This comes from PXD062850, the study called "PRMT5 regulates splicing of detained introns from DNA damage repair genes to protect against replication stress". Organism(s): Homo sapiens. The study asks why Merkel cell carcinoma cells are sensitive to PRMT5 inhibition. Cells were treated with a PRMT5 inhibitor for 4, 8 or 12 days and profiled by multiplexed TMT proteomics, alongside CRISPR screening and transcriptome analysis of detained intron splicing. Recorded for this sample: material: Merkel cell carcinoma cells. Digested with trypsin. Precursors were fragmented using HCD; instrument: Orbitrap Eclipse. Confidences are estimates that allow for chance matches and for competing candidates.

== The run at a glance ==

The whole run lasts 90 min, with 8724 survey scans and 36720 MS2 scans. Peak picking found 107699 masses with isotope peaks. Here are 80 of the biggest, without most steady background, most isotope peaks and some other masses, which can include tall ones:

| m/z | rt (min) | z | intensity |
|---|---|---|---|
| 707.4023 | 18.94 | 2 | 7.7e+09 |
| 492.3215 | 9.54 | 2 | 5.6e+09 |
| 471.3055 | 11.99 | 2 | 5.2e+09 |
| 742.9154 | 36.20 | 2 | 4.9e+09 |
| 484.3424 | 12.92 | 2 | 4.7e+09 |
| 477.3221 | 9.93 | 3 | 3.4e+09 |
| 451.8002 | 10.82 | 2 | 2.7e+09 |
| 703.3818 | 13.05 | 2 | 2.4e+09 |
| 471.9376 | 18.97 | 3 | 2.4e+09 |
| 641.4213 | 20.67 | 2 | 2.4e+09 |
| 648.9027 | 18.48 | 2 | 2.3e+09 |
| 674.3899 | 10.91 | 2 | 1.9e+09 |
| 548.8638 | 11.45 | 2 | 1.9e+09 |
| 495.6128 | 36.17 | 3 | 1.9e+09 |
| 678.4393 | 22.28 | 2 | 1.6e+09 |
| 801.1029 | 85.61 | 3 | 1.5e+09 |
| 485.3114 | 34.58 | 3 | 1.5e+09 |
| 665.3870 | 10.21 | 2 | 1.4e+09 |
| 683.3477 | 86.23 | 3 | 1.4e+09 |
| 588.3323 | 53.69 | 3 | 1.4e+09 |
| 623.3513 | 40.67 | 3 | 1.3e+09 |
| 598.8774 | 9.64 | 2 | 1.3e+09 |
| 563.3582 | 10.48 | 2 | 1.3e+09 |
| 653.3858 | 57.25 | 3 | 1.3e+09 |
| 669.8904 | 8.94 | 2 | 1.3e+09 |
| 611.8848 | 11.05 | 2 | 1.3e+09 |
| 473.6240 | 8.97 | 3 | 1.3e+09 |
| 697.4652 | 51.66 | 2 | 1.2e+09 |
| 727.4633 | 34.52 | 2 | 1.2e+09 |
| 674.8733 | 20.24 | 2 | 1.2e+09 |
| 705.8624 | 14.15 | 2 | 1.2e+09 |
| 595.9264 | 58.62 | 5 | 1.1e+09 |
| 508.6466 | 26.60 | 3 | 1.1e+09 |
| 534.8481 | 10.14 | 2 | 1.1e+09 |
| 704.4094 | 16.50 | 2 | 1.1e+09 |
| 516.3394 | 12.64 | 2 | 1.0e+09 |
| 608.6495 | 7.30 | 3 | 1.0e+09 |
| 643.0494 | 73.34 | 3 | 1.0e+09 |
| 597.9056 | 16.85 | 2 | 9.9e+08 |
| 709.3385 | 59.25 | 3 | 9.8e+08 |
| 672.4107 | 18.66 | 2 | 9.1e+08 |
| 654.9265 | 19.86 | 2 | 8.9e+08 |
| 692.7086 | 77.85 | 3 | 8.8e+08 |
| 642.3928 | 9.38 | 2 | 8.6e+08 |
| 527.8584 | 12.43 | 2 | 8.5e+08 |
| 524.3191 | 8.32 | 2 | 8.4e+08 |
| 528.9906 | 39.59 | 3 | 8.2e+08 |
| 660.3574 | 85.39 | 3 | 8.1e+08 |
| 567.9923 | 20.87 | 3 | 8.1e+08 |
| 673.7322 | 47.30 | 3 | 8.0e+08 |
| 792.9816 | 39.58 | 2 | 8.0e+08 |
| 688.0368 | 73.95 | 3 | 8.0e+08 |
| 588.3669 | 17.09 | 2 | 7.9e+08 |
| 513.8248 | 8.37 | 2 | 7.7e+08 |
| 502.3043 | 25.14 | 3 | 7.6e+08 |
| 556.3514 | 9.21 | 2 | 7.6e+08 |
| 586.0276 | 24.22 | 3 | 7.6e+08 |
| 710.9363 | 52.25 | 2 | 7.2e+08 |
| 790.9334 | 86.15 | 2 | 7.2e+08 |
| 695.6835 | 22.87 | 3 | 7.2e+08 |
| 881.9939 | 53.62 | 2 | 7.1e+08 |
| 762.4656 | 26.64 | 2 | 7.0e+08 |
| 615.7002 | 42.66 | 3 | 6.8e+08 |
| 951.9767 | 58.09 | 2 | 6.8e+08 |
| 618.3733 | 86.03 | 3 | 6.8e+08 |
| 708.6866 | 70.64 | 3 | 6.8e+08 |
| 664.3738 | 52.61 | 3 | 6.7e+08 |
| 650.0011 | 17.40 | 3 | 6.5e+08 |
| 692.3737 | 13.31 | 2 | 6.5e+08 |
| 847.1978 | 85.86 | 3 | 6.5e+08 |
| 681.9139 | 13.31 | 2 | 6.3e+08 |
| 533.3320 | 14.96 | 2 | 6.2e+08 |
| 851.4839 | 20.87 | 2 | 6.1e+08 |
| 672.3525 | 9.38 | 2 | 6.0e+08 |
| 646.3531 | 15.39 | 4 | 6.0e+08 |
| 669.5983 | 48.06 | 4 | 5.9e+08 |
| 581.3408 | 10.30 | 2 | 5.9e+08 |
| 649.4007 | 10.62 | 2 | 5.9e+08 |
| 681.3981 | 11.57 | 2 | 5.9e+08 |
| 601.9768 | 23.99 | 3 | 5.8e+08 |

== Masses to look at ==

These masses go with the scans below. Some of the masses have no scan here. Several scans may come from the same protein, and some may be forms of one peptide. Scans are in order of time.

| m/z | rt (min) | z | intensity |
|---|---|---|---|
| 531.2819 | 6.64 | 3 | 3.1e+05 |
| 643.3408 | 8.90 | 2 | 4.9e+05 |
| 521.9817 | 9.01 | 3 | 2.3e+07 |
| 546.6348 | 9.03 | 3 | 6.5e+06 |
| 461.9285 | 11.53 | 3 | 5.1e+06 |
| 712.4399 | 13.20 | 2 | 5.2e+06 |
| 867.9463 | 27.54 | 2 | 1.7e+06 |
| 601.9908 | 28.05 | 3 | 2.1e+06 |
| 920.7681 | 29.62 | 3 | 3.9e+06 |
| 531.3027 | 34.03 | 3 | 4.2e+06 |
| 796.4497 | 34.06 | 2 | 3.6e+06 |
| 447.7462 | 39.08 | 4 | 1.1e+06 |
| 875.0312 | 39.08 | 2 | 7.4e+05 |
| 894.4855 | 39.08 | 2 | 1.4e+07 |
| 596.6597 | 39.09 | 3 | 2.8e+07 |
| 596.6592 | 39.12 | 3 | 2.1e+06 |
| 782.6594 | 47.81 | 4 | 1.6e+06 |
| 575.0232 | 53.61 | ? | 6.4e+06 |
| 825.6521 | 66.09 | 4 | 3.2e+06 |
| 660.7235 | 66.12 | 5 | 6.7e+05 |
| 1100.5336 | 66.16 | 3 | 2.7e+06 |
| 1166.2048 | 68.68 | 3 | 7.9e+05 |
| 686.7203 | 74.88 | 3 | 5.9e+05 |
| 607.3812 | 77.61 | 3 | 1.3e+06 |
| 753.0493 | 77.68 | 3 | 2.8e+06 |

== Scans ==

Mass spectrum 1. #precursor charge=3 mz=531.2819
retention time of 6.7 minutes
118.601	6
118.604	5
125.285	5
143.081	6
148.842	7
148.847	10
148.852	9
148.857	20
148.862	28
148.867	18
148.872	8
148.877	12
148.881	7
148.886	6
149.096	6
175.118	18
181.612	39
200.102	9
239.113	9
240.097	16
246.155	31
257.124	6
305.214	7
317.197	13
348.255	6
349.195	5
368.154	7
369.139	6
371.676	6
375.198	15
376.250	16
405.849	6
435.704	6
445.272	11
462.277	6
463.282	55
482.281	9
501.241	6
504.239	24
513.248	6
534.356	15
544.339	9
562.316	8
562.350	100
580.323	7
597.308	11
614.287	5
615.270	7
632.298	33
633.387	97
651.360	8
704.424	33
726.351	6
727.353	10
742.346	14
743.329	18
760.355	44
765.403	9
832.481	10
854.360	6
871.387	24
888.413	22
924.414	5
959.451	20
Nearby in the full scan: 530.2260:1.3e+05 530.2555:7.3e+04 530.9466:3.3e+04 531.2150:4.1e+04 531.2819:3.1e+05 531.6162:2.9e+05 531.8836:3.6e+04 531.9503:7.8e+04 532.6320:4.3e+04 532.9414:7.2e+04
Likeliest peptide: [+304.2071]-ASVAAQQQEEAR - 0.99
Protein: E3 ubiquitin-protein ligase ZNF598 (ZNF598, Q86UK7)
Annotation: 175.118 y1; 246.155 y2; 375.198 y3; 504.239 y4; 632.298 y5; 760.355 y6; 888.413 y7; 959.451 y8; 376.250 b1; 463.282 b2; 562.350 b3; 633.387 b4; 704.424 b5; 832.481 b6; 614.287 y5-H2O; 615.270 y5-NH3; 742.346 y6-H2O; 743.329 y6-NH3; 371.676 y6-H2O 2+; 871.387 y7-NH3; 435.704 y7-H2O 2+; 445.272 b2-H2O; 544.339 b3-H2O; 348.255 a1; 534.356 a3; 143.081 internal AA; 200.102 internal AQ; 257.124 internal QQ; 305.214 cleaved tag

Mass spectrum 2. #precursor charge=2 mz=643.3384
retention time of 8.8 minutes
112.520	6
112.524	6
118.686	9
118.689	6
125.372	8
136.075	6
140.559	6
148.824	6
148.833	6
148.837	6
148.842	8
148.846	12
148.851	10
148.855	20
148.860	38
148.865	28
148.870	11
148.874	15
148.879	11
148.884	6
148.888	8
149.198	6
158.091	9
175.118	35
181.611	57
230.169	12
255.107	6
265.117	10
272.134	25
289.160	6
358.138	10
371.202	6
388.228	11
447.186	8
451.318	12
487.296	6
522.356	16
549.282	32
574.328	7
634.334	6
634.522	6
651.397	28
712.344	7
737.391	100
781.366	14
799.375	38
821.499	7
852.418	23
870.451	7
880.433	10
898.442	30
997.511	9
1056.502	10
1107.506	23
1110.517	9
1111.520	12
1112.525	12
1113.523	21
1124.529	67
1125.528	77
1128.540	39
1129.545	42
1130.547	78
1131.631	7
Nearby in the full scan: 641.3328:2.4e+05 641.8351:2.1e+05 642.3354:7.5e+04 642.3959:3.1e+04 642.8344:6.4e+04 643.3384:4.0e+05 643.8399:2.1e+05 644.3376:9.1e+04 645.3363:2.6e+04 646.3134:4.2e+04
Likeliest peptide: [+304.2071]-EDYSVVNR - 0.99
Protein: E3 ubiquitin-protein ligase MYCBP2 (MYCBP2, O75592)
Annotation: 175.118 y1; 289.160 y2; 388.228 y3; 487.296 y4; 574.328 y5; 737.391 y6; 852.418 y7; 549.282 b2; 712.344 b3; 799.375 b4; 898.442 b5; 997.511 b6; 158.091 y1-NH3; 272.134 y2-NH3; 371.202 y3-NH3; 781.366 b4-H2O; 880.433 b5-H2O; 870.451 a5; 634.334 precursor-H2O 2+; 136.075 immonium Y

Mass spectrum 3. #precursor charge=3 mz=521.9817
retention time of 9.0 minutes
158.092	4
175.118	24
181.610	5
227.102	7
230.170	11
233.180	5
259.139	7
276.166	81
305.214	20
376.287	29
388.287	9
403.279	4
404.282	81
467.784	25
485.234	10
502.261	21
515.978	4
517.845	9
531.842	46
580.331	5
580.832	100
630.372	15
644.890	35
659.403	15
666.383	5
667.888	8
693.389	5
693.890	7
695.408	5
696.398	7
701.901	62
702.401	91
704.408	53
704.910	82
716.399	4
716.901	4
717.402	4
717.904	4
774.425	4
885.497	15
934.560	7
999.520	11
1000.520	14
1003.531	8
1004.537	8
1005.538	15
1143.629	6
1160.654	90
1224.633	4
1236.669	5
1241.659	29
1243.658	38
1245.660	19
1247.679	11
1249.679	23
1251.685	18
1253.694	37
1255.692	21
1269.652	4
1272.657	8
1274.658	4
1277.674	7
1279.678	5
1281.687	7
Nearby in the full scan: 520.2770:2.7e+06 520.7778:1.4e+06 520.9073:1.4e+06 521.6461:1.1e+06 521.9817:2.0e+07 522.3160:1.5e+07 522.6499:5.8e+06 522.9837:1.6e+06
Likeliest peptide: [+304.2071]-VPEK[+304.2071]PETR - 0.98
Protein: Spliceosome associated factor 3, U4/U6 recycling protein (SART3, Q15020)
Annotation: 175.118 y1; 276.166 y2; 502.261 y4; 934.560 y5; 467.784 y5 2+; 1160.654 y7; 580.832 y7 2+; 404.282 b1; 630.372 b3; 531.842 b4 2+; 644.890 b6 2+; 695.408 b7 2+; 158.092 y1-NH3; 259.139 y2-NH3; 485.234 y4-NH3; 1143.629 y7-NH3; 376.287 a1; 515.978 precursor-H2O 3+; 227.102 internal PE; 659.403 internal PEK[+304.2071]; 885.497 internal PEK[+304.2071]PE; 305.214 cleaved tag

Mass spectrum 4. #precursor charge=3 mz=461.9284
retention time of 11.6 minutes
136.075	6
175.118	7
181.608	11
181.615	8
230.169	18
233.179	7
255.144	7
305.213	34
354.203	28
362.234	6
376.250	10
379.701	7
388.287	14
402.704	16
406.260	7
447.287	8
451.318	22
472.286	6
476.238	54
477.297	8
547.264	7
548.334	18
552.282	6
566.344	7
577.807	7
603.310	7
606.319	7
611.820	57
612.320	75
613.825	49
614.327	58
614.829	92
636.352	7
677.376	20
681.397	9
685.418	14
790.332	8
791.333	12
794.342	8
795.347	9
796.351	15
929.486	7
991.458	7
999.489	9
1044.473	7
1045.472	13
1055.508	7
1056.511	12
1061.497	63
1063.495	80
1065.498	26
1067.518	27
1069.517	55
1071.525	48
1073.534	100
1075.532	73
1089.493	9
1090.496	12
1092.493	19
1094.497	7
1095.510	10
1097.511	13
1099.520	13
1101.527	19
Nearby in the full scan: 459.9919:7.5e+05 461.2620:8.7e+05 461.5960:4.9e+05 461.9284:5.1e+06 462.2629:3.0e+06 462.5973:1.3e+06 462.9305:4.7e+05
Likeliest peptide: not identified

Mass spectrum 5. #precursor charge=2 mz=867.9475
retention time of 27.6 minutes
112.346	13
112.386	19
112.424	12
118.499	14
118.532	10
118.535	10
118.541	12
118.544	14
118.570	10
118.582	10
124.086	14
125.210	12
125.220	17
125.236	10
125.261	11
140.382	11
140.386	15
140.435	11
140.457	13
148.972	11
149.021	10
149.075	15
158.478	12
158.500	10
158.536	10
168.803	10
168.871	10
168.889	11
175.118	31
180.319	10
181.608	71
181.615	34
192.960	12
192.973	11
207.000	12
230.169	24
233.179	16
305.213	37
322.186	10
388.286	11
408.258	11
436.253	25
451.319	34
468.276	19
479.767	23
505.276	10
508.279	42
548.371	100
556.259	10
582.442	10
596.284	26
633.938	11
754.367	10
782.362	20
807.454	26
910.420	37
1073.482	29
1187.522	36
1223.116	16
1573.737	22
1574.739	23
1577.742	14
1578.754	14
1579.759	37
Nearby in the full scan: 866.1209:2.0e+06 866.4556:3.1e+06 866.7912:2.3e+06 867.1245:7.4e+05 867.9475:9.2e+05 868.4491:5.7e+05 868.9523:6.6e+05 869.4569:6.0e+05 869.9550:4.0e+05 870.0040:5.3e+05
Likeliest peptide: [+304.2071]-MC[+57.0215]WQYNPK[+304.2071] - 0.99
Protein: Insulin-like growth factor 1 receptor (IGF1R, P08069)
Annotation: 451.319 y1; 548.371 y2; 436.253 b1; 596.284 b2; 782.362 b3; 910.420 b4; 1073.482 b5; 1187.522 b6; 408.258 a1; 754.367 a3; 305.213 cleaved tag

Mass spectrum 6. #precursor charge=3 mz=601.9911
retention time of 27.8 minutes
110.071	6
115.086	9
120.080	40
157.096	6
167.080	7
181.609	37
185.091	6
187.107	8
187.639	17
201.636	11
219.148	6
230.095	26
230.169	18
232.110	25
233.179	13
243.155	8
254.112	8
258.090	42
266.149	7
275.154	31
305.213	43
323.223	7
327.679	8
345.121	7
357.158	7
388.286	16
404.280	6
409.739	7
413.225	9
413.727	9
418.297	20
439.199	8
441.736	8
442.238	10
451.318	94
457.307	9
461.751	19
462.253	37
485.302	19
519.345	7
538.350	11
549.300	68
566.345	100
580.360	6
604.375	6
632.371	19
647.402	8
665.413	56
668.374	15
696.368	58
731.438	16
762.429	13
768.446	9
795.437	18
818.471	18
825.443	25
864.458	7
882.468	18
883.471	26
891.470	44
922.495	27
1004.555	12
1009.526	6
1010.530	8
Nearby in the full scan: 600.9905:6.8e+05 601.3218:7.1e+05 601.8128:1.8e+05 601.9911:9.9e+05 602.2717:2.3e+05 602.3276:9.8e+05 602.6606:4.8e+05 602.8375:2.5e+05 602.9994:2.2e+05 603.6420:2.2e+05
Likeliest peptide: [+304.2071]-PM[+15.9949]FVSPC[+57.0215]VDK[+304.2071] - 0.99
Protein: Spliceosome associated factor 3, U4/U6 recycling protein (SART3, Q15020)
Annotation: 451.318 y1; 566.345 y2; 665.413 y3; 825.443 y4; 413.225 y4 2+; 922.495 y5; 461.751 y5 2+; 1009.526 y6; 549.300 b2; 696.368 b3; 795.437 b4; 882.468 b5; 647.402 y3-H2O; 485.302 b2-CH4SO; 632.371 b3-CH4SO; 731.438 b4-CH4SO; 818.471 b5-CH4SO; 864.458 b5-H2O; 668.374 a3; 157.096 internal SP-CO; 167.080 internal SP-H2O; 185.091 internal SP; 187.107 internal VS; 230.095 internal PC[+57.0215]-CO; 258.090 internal PC[+57.0215]; 345.121 internal SPC[+57.0215]; 357.158 internal PC[+57.0215]V; 120.080 immonium F; 305.213 cleaved tag; 413.727 y4 2+ isotope

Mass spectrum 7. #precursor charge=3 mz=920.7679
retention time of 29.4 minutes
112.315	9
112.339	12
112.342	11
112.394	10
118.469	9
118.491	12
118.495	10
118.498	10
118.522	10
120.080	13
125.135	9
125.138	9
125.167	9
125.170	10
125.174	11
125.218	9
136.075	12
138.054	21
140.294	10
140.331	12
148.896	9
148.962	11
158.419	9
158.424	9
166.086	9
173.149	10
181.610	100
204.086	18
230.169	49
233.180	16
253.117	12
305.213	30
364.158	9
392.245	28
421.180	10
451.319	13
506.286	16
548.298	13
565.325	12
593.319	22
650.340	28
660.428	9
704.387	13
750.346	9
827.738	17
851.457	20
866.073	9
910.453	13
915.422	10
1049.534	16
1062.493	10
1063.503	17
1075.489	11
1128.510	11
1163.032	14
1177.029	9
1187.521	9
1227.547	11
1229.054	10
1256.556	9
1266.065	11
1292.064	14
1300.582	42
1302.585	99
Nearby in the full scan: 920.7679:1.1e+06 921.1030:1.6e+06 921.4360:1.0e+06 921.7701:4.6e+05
Likeliest peptide: no peptide assigned

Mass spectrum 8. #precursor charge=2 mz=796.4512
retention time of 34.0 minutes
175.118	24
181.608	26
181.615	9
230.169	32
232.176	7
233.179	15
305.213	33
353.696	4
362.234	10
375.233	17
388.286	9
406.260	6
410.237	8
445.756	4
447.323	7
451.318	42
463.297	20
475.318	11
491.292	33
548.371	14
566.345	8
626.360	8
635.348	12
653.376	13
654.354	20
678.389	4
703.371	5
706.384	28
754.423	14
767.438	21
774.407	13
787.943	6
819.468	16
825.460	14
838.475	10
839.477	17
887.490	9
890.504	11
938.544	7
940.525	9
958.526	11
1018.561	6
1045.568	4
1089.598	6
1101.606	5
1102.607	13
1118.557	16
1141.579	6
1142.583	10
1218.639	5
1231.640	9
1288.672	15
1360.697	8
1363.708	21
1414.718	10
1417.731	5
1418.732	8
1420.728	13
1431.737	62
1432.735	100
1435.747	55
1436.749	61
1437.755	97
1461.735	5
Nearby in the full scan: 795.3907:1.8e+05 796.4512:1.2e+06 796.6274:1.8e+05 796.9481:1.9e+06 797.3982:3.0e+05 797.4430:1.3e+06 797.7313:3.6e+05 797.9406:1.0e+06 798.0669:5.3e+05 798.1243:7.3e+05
Likeliest peptide: [+304.2071]-WYLATSDK[+304.2071] - 0.99
Protein: AP-1 complex subunit sigma-1A (AP1S1, P61966)
Annotation: 451.318 y1; 566.345 y2; 653.376 y3; 754.423 y4; 825.460 y5; 938.544 y6; 1101.606 y7; 491.292 b1; 654.354 b2; 767.438 b3; 838.475 b4; 1141.579 b7; 463.297 a1; 626.360 a2; 787.943 precursor-NH3 2+; 305.213 cleaved tag
Probable second peptide in the scan: [+304.2071]-GLC[+57.0215]AIAQAESLR, charge 2, m/z 796.94; its peaks: 175.118 y1; 375.233 y3; 475.318 b2; 635.348 b3; 703.371 y6; 706.384 b4; 774.407 y7; 819.468 b5; 887.490 y8; 890.504 b6; 958.526 y9; 1018.561 b7; 1089.598 b8; 1118.557 y10; 1218.639 b9; 1231.640 y11

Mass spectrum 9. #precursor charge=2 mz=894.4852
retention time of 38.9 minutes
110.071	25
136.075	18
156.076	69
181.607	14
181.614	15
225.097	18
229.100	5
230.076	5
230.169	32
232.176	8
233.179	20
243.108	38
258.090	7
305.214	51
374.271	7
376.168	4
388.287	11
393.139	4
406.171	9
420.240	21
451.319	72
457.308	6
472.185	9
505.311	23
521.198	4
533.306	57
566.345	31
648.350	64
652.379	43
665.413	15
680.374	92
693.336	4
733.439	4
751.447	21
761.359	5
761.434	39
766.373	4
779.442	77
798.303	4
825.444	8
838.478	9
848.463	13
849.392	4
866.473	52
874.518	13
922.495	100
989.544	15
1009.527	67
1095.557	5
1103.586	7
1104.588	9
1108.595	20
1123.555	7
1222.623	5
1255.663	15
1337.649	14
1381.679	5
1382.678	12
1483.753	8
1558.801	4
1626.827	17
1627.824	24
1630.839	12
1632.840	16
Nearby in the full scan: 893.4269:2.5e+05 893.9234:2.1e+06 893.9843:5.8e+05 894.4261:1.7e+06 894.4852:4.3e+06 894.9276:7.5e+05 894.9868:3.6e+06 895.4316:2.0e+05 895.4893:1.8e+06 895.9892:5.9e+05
Against scan 6, this peptide measures about 16.00 Da lighter. Shared peaks include that scan's y1, y2, y3, y4, y5 and y6. Shifted by that mass: that scan's b2 to 533.306, b3 to 680.374, b4 to 779.442, b5 to 866.473.
Likeliest peptide: [+304.2071]-PMFVSPC[+57.0215]VDK[+304.2071] - 0.99
Protein: Spliceosome associated factor 3, U4/U6 recycling protein (SART3, Q15020)
Annotation: 451.319 y1; 566.345 y2; 665.413 y3; 825.444 y4; 922.495 y5; 1009.527 y6; 1108.595 y7; 1255.663 y8; 533.306 b2; 680.374 b3; 779.442 b4; 866.473 b5; 1123.555 b7; 1222.623 b8; 1337.649 b9; 761.434 b4-H2O; 848.463 b5-H2O; 374.271 a1; 505.311 a2; 652.379 a3; 751.447 a4; 838.478 a5; 1095.557 a7; 258.090 internal PC[+57.0215]; 472.185 internal PC[+57.0215]VD; 305.214 cleaved tag

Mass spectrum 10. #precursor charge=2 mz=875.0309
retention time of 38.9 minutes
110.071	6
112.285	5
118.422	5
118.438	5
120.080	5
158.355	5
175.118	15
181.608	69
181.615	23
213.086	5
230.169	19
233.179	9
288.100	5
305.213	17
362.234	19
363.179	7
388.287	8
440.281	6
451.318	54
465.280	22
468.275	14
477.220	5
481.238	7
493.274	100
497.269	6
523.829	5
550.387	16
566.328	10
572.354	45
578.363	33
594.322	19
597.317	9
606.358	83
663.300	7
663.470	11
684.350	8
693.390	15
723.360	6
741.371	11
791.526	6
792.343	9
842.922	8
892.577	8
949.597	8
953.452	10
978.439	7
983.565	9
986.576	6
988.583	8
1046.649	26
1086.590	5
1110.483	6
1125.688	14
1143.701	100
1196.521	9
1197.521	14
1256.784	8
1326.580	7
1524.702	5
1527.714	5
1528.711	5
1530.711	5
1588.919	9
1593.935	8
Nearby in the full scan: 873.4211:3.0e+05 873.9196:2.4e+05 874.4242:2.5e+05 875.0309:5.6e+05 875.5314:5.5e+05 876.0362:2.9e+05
Likeliest peptide: [+304.2071]-GMIPPGTQLVK[+304.2071] - 0.99
Protein: E3 ubiquitin-protein ligase MYCBP2 (MYCBP2, O75592)
Annotation: 451.318 y1; 550.387 y2; 663.470 y3; 791.526 y4; 892.577 y5; 949.597 y6; 1046.649 y7; 523.829 y7 2+; 1143.701 y8; 572.354 y8 2+; 1256.784 y9; 362.234 b1; 493.274 b2; 606.358 b3; 1086.590 b8; 1125.688 y8-H2O; 465.280 a2; 578.363 a3; 481.238 internal PPGTQ; 497.269 internal PGTQL; 594.322 internal PPGTQL; 305.213 cleaved tag

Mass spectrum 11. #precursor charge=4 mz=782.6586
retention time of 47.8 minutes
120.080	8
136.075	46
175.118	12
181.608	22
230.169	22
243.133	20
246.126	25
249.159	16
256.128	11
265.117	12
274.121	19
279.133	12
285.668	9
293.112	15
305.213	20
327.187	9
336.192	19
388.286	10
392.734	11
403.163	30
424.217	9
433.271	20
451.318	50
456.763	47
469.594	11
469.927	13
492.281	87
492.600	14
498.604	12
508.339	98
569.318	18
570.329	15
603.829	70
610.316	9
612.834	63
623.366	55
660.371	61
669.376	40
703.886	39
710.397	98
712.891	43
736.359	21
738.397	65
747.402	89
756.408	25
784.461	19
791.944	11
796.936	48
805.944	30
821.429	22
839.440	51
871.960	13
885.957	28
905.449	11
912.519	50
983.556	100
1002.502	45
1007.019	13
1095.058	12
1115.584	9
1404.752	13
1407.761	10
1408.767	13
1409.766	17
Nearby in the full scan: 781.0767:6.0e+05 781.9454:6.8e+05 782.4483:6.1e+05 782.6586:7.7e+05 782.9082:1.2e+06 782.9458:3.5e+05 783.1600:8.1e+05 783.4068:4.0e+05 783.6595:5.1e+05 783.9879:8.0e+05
Likeliest peptide: [+304.2071]-QHTLQAPGSISSVC[+57.0215]LELYESDGK[+304.2071] - 0.99
Protein: Heat shock 70 kDa protein 14 (HSPA14, Q0VDF9)
Annotation: 451.318 y1; 508.339 y2; 623.366 y3; 710.397 y4; 839.440 y5; 1002.502 y6; 1115.584 y7; 433.271 b1; 570.329 b2; 285.668 b2 2+; 336.192 b3 2+; 784.461 b4; 392.734 b4 2+; 912.519 b5; 456.763 b5 2+; 983.556 b6; 492.281 b6 2+; 569.318 b8 2+; 612.834 b9 2+; 669.376 b10 2+; 712.891 b11 2+; 756.408 b12 2+; 805.944 b13 2+; 885.957 b14 2+; 1007.019 b16 2+; 821.429 y5-H2O; 327.187 b3-H2O 2+; 603.829 b9-H2O 2+; 660.371 b10-H2O 2+; 1407.761 b11-NH3; 703.886 b11-H2O 2+; 747.402 b12-H2O 2+; 796.936 b13-H2O 2+; 243.133 internal LE; 246.126 internal C[+57.0215]L-CO; 265.117 internal YE-CO; 274.121 internal C[+57.0215]L; 293.112 internal YE; 403.163 internal C[+57.0215]LE; 136.075 immonium Y; 305.213 cleaved tag; 1408.767 b11-NH3 isotope; 1409.766 b11-NH3 2nd isotope

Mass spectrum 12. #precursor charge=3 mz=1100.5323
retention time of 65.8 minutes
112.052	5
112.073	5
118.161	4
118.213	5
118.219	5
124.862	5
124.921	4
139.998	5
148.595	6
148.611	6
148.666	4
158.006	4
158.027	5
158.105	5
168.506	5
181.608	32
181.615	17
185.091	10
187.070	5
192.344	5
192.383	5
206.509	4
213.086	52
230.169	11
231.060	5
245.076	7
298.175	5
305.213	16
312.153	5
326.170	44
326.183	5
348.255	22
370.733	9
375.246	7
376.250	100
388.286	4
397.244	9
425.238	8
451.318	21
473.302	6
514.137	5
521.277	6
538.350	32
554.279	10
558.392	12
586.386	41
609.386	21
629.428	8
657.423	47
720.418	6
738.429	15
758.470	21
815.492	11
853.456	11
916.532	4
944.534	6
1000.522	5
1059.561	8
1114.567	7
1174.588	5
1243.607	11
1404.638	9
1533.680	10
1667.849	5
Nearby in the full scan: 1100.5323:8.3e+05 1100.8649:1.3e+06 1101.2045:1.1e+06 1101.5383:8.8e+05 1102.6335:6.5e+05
Likeliest peptide: [+304.2071]-APLATGEDDDDEVPDLVENFDEASK[+304.2071] - 0.99
Protein: Transcription factor BTF3 (BTF3, P20290)
Annotation: 451.318 y1; 538.350 y2; 609.386 y3; 738.429 y4; 853.456 y5; 1000.522 y6; 1114.567 y7; 1243.607 y8; 1667.849 y12; 376.250 b1; 473.302 b2; 586.386 b3; 657.423 b4; 758.470 b5; 815.492 b6; 944.534 b7; 1059.561 b8; 1174.588 b9; 1404.638 b11; 1533.680 b12; 720.418 y4-H2O; 348.255 a1; 558.392 a3; 629.428 a4; 185.091 internal PD-CO; 187.070 internal GE; 213.086 internal PD; 231.060 internal DD; 245.076 internal ED; 312.153 internal VPD; 326.170 internal EVP; 425.238 internal VPDL; 554.279 internal PDLVE; 305.213 cleaved tag

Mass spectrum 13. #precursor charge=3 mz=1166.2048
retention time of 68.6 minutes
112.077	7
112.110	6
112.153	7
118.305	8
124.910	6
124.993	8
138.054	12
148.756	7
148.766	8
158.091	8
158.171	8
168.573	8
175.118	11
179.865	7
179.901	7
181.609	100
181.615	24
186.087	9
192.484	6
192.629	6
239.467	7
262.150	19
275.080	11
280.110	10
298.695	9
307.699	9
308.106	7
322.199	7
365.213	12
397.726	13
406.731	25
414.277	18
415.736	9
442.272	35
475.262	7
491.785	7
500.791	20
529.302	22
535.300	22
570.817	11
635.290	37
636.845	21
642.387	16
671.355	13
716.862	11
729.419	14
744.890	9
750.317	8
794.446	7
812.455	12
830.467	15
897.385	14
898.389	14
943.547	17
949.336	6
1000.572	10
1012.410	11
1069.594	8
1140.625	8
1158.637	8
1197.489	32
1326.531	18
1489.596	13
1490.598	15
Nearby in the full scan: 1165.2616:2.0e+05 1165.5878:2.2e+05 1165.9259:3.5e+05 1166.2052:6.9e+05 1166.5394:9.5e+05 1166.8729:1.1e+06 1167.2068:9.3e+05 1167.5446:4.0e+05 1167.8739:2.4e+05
Likeliest peptide: [+304.2071]-HSLSTLGSANC[+57.0215]FLDSLYEGQDFDC[+57.0215]NVSR - 0.99
Protein: Heat shock 70 kDa protein 14 (HSPA14, Q0VDF9)
Annotation: 175.118 y1; 262.150 y2; 475.262 y4; 635.290 y5; 750.317 y6; 897.385 y7; 1012.410 y8; 1197.489 y10; 1326.531 y11; 1489.596 y12; 442.272 b1; 529.302 b2; 642.387 b3; 729.419 b4; 365.213 b4 2+; 830.467 b5; 415.736 b5 2+; 943.547 b6; 1000.572 b7; 500.791 b7 2+; 1158.637 b9; 636.845 b10 2+; 716.862 b11 2+; 158.091 y1-NH3; 812.455 b5-H2O; 406.731 b5-H2O 2+; 491.785 b7-H2O 2+; 1069.594 b8-H2O; 535.300 b8-H2O 2+; 1140.625 b9-H2O; 570.817 b9-H2O 2+; 414.277 a1; 186.087 internal AN; 275.080 internal NC[+57.0215]; 280.110 internal C[+57.0215]F-CO; 308.106 internal C[+57.0215]F; 898.389 y7 isotope; 1490.598 y12 isotope

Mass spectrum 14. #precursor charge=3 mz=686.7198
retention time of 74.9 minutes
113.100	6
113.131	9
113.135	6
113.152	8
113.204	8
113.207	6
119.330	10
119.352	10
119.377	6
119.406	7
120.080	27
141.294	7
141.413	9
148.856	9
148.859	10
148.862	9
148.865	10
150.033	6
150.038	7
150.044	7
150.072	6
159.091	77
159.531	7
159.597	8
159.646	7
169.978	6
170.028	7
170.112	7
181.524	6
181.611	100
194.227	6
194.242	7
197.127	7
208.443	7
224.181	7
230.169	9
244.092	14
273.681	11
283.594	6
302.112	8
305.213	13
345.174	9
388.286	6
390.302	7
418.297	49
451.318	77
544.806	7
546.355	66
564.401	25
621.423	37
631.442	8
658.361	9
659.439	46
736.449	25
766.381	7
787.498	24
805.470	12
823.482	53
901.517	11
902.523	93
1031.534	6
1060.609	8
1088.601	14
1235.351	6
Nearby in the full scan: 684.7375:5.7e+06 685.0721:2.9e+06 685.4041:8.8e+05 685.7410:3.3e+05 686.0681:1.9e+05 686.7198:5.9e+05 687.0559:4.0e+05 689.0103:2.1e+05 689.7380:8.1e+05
Likeliest peptide: [+304.2071]-IQIQDWFSN[+0.9840]GIK[+304.2071] - 0.90
Protein: E3 ubiquitin-protein ligase MYCBP2 (MYCBP2, O75592)
Annotation: 451.318 y1; 564.401 y2; 621.423 y3; 736.449 y4; 823.482 y5; 418.297 b1; 546.355 b2; 659.439 b3; 787.498 b4; 902.523 b5; 1088.601 b6; 805.470 y5-H2O; 390.302 a1; 631.442 a3; 1060.609 a6; 244.092 internal QD; 302.112 internal DW; 120.080 immonium F; 159.091 immonium W; 305.213 cleaved tag

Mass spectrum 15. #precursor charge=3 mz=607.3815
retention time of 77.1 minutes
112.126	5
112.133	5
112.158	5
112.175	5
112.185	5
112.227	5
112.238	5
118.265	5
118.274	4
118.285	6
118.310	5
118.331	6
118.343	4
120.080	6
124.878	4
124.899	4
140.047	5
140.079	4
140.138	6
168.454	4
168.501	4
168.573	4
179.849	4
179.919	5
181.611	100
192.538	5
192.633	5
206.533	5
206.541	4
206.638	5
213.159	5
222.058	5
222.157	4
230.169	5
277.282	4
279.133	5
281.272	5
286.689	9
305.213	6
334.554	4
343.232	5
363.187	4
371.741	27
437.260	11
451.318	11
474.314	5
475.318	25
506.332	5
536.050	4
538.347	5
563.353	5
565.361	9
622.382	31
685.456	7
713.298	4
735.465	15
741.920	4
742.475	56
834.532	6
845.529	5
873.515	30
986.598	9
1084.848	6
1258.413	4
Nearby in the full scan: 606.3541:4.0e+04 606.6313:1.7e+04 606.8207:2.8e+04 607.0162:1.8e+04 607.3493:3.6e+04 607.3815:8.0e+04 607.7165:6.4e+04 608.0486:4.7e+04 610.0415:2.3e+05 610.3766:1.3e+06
Likeliest peptide: [+304.2071]-GIPIGMLVLGNK[+304.2071] - 0.99
Protein: E3 ubiquitin-protein ligase MYCBP2 (MYCBP2, O75592)
Annotation: 451.318 y1; 565.361 y2; 622.382 y3; 735.465 y4; 834.532 y5; 474.314 y6 2+; 475.318 b2; 685.456 b4; 742.475 b5; 873.515 b6; 986.598 b7; 305.213 cleaved tag

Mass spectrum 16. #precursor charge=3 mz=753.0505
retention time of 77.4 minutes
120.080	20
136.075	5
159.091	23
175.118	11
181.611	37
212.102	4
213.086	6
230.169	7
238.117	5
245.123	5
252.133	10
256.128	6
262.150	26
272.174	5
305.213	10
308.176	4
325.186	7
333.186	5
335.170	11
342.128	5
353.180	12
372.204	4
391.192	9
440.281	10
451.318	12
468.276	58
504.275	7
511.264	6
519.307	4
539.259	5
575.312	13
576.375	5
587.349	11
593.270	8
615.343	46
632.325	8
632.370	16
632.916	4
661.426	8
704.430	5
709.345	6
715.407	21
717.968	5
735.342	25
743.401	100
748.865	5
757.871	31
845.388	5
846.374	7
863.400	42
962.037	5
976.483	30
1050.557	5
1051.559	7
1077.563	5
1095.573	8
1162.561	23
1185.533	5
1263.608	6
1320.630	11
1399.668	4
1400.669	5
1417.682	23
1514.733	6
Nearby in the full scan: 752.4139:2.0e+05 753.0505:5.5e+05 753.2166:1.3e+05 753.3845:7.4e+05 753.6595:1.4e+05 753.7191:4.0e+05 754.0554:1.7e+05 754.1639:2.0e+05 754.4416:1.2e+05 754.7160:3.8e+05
Likeliest peptide: [+304.2071]-YFQPPGTWIQC[+57.0215]ALESR - 0.99
Protein: 60S ribosomal export protein NMD3 (NMD3, Q96D46)
Annotation: 175.118 y1; 262.150 y2; 391.192 y3; 504.275 y4; 575.312 y5; 735.342 y6; 863.400 y7; 976.483 y8; 1162.561 y9; 1263.608 y10; 1320.630 y11; 1417.682 y12; 709.345 y12 2+; 1514.733 y13; 757.871 y13 2+; 468.276 b1; 615.343 b2; 743.401 b3; 1095.573 b7; 245.123 y2-NH3; 845.388 y7-H2O; 846.374 y7-NH3; 1399.668 y12-H2O; 748.865 y13-H2O 2+; 1077.563 b7-H2O; 440.281 a1; 587.349 a2; 715.407 a3; 238.117 internal PGT-H2O; 252.133 internal PPG; 256.128 internal PGT; 353.180 internal PPGT; 539.259 internal PPGTW; 120.080 immonium F; 136.075 immonium Y; 159.091 immonium W; 305.213 cleaved tag; 1400.669 y12-H2O isotope

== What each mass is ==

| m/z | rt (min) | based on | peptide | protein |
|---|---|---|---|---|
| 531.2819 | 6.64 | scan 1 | [+304.2071]-ASVAAQQQEEAR | ZNF598 |
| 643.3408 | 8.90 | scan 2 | [+304.2071]-EDYSVVNR | MYCBP2 |
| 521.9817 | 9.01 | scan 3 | [+304.2071]-VPEK[+304.2071]PETR | SART3 |
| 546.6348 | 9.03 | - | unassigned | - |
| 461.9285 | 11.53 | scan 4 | unassigned | - |
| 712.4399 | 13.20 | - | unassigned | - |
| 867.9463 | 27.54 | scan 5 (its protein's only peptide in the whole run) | [+304.2071]-MC[+57.0215]WQYNPK[+304.2071] | IGF1R (rests on one peptide) |
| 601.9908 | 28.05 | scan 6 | [+304.2071]-PM[+15.9949]FVSPC[+57.0215]VDK[+304.2071] | SART3 |
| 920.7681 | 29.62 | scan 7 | unassigned | - |
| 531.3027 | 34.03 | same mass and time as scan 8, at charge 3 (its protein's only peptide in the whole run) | [+304.2071]-WYLATSDK[+304.2071] | AP1S1 (rests on one peptide) |
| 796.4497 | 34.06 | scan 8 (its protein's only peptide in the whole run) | [+304.2071]-WYLATSDK[+304.2071] | AP1S1 (rests on one peptide) |
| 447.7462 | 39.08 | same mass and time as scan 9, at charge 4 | [+304.2071]-PMFVSPC[+57.0215]VDK[+304.2071] | SART3 |
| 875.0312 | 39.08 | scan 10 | [+304.2071]-GMIPPGTQLVK[+304.2071] | MYCBP2 |
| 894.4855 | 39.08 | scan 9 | [+304.2071]-PMFVSPC[+57.0215]VDK[+304.2071] | SART3 |
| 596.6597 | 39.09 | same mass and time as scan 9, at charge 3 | [+304.2071]-PMFVSPC[+57.0215]VDK[+304.2071] | SART3 |
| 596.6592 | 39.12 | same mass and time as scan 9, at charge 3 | [+304.2071]-PMFVSPC[+57.0215]VDK[+304.2071] | SART3 |
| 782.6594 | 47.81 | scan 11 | [+304.2071]-QHTLQAPGSISSVC[+57.0215]LELYESDGK[+304.2071] | HSPA14 |
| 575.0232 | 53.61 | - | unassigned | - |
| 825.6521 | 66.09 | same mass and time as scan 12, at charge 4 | [+304.2071]-APLATGEDDDDEVPDLVENFDEASK[+304.2071] | BTF3 |
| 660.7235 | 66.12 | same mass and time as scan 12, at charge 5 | [+304.2071]-APLATGEDDDDEVPDLVENFDEASK[+304.2071] | BTF3 |
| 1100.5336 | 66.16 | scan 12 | [+304.2071]-APLATGEDDDDEVPDLVENFDEASK[+304.2071] | BTF3 |
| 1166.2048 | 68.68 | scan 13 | [+304.2071]-HSLSTLGSANC[+57.0215]FLDSLYEGQDFDC[+57.0215]NVSR | HSPA14 |
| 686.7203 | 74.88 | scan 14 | [+304.2071]-IQIQDWFSN[+0.9840]GIK[+304.2071] | MYCBP2 |
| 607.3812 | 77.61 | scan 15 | [+304.2071]-GIPIGMLVLGNK[+304.2071] | MYCBP2 |
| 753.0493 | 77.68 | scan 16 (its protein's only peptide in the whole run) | [+304.2071]-YFQPPGTWIQC[+57.0215]ALESR | NMD3 (rests on one peptide) |

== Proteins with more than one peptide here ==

- Scans 2, 10, 14 and 15: 4 peptides of E3 ubiquitin-protein ligase MYCBP2 (MYCBP2, O75592). These scans cover residues 335-346, 1229-1236, 2448-2458 and 2611-2622 of its 4678 residues.
- Scans 3, 6 and 9: 2 peptides of Spliceosome associated factor 3, U4/U6 recycling protein (SART3, Q15020). These scans cover residues 774-783 and 883-890 of its 963 residues.
- Scans 11 and 13: 2 peptides of Heat shock 70 kDa protein 14 (HSPA14, Q0VDF9). These scans cover residues 270-297 and 427-449 of its 509 residues.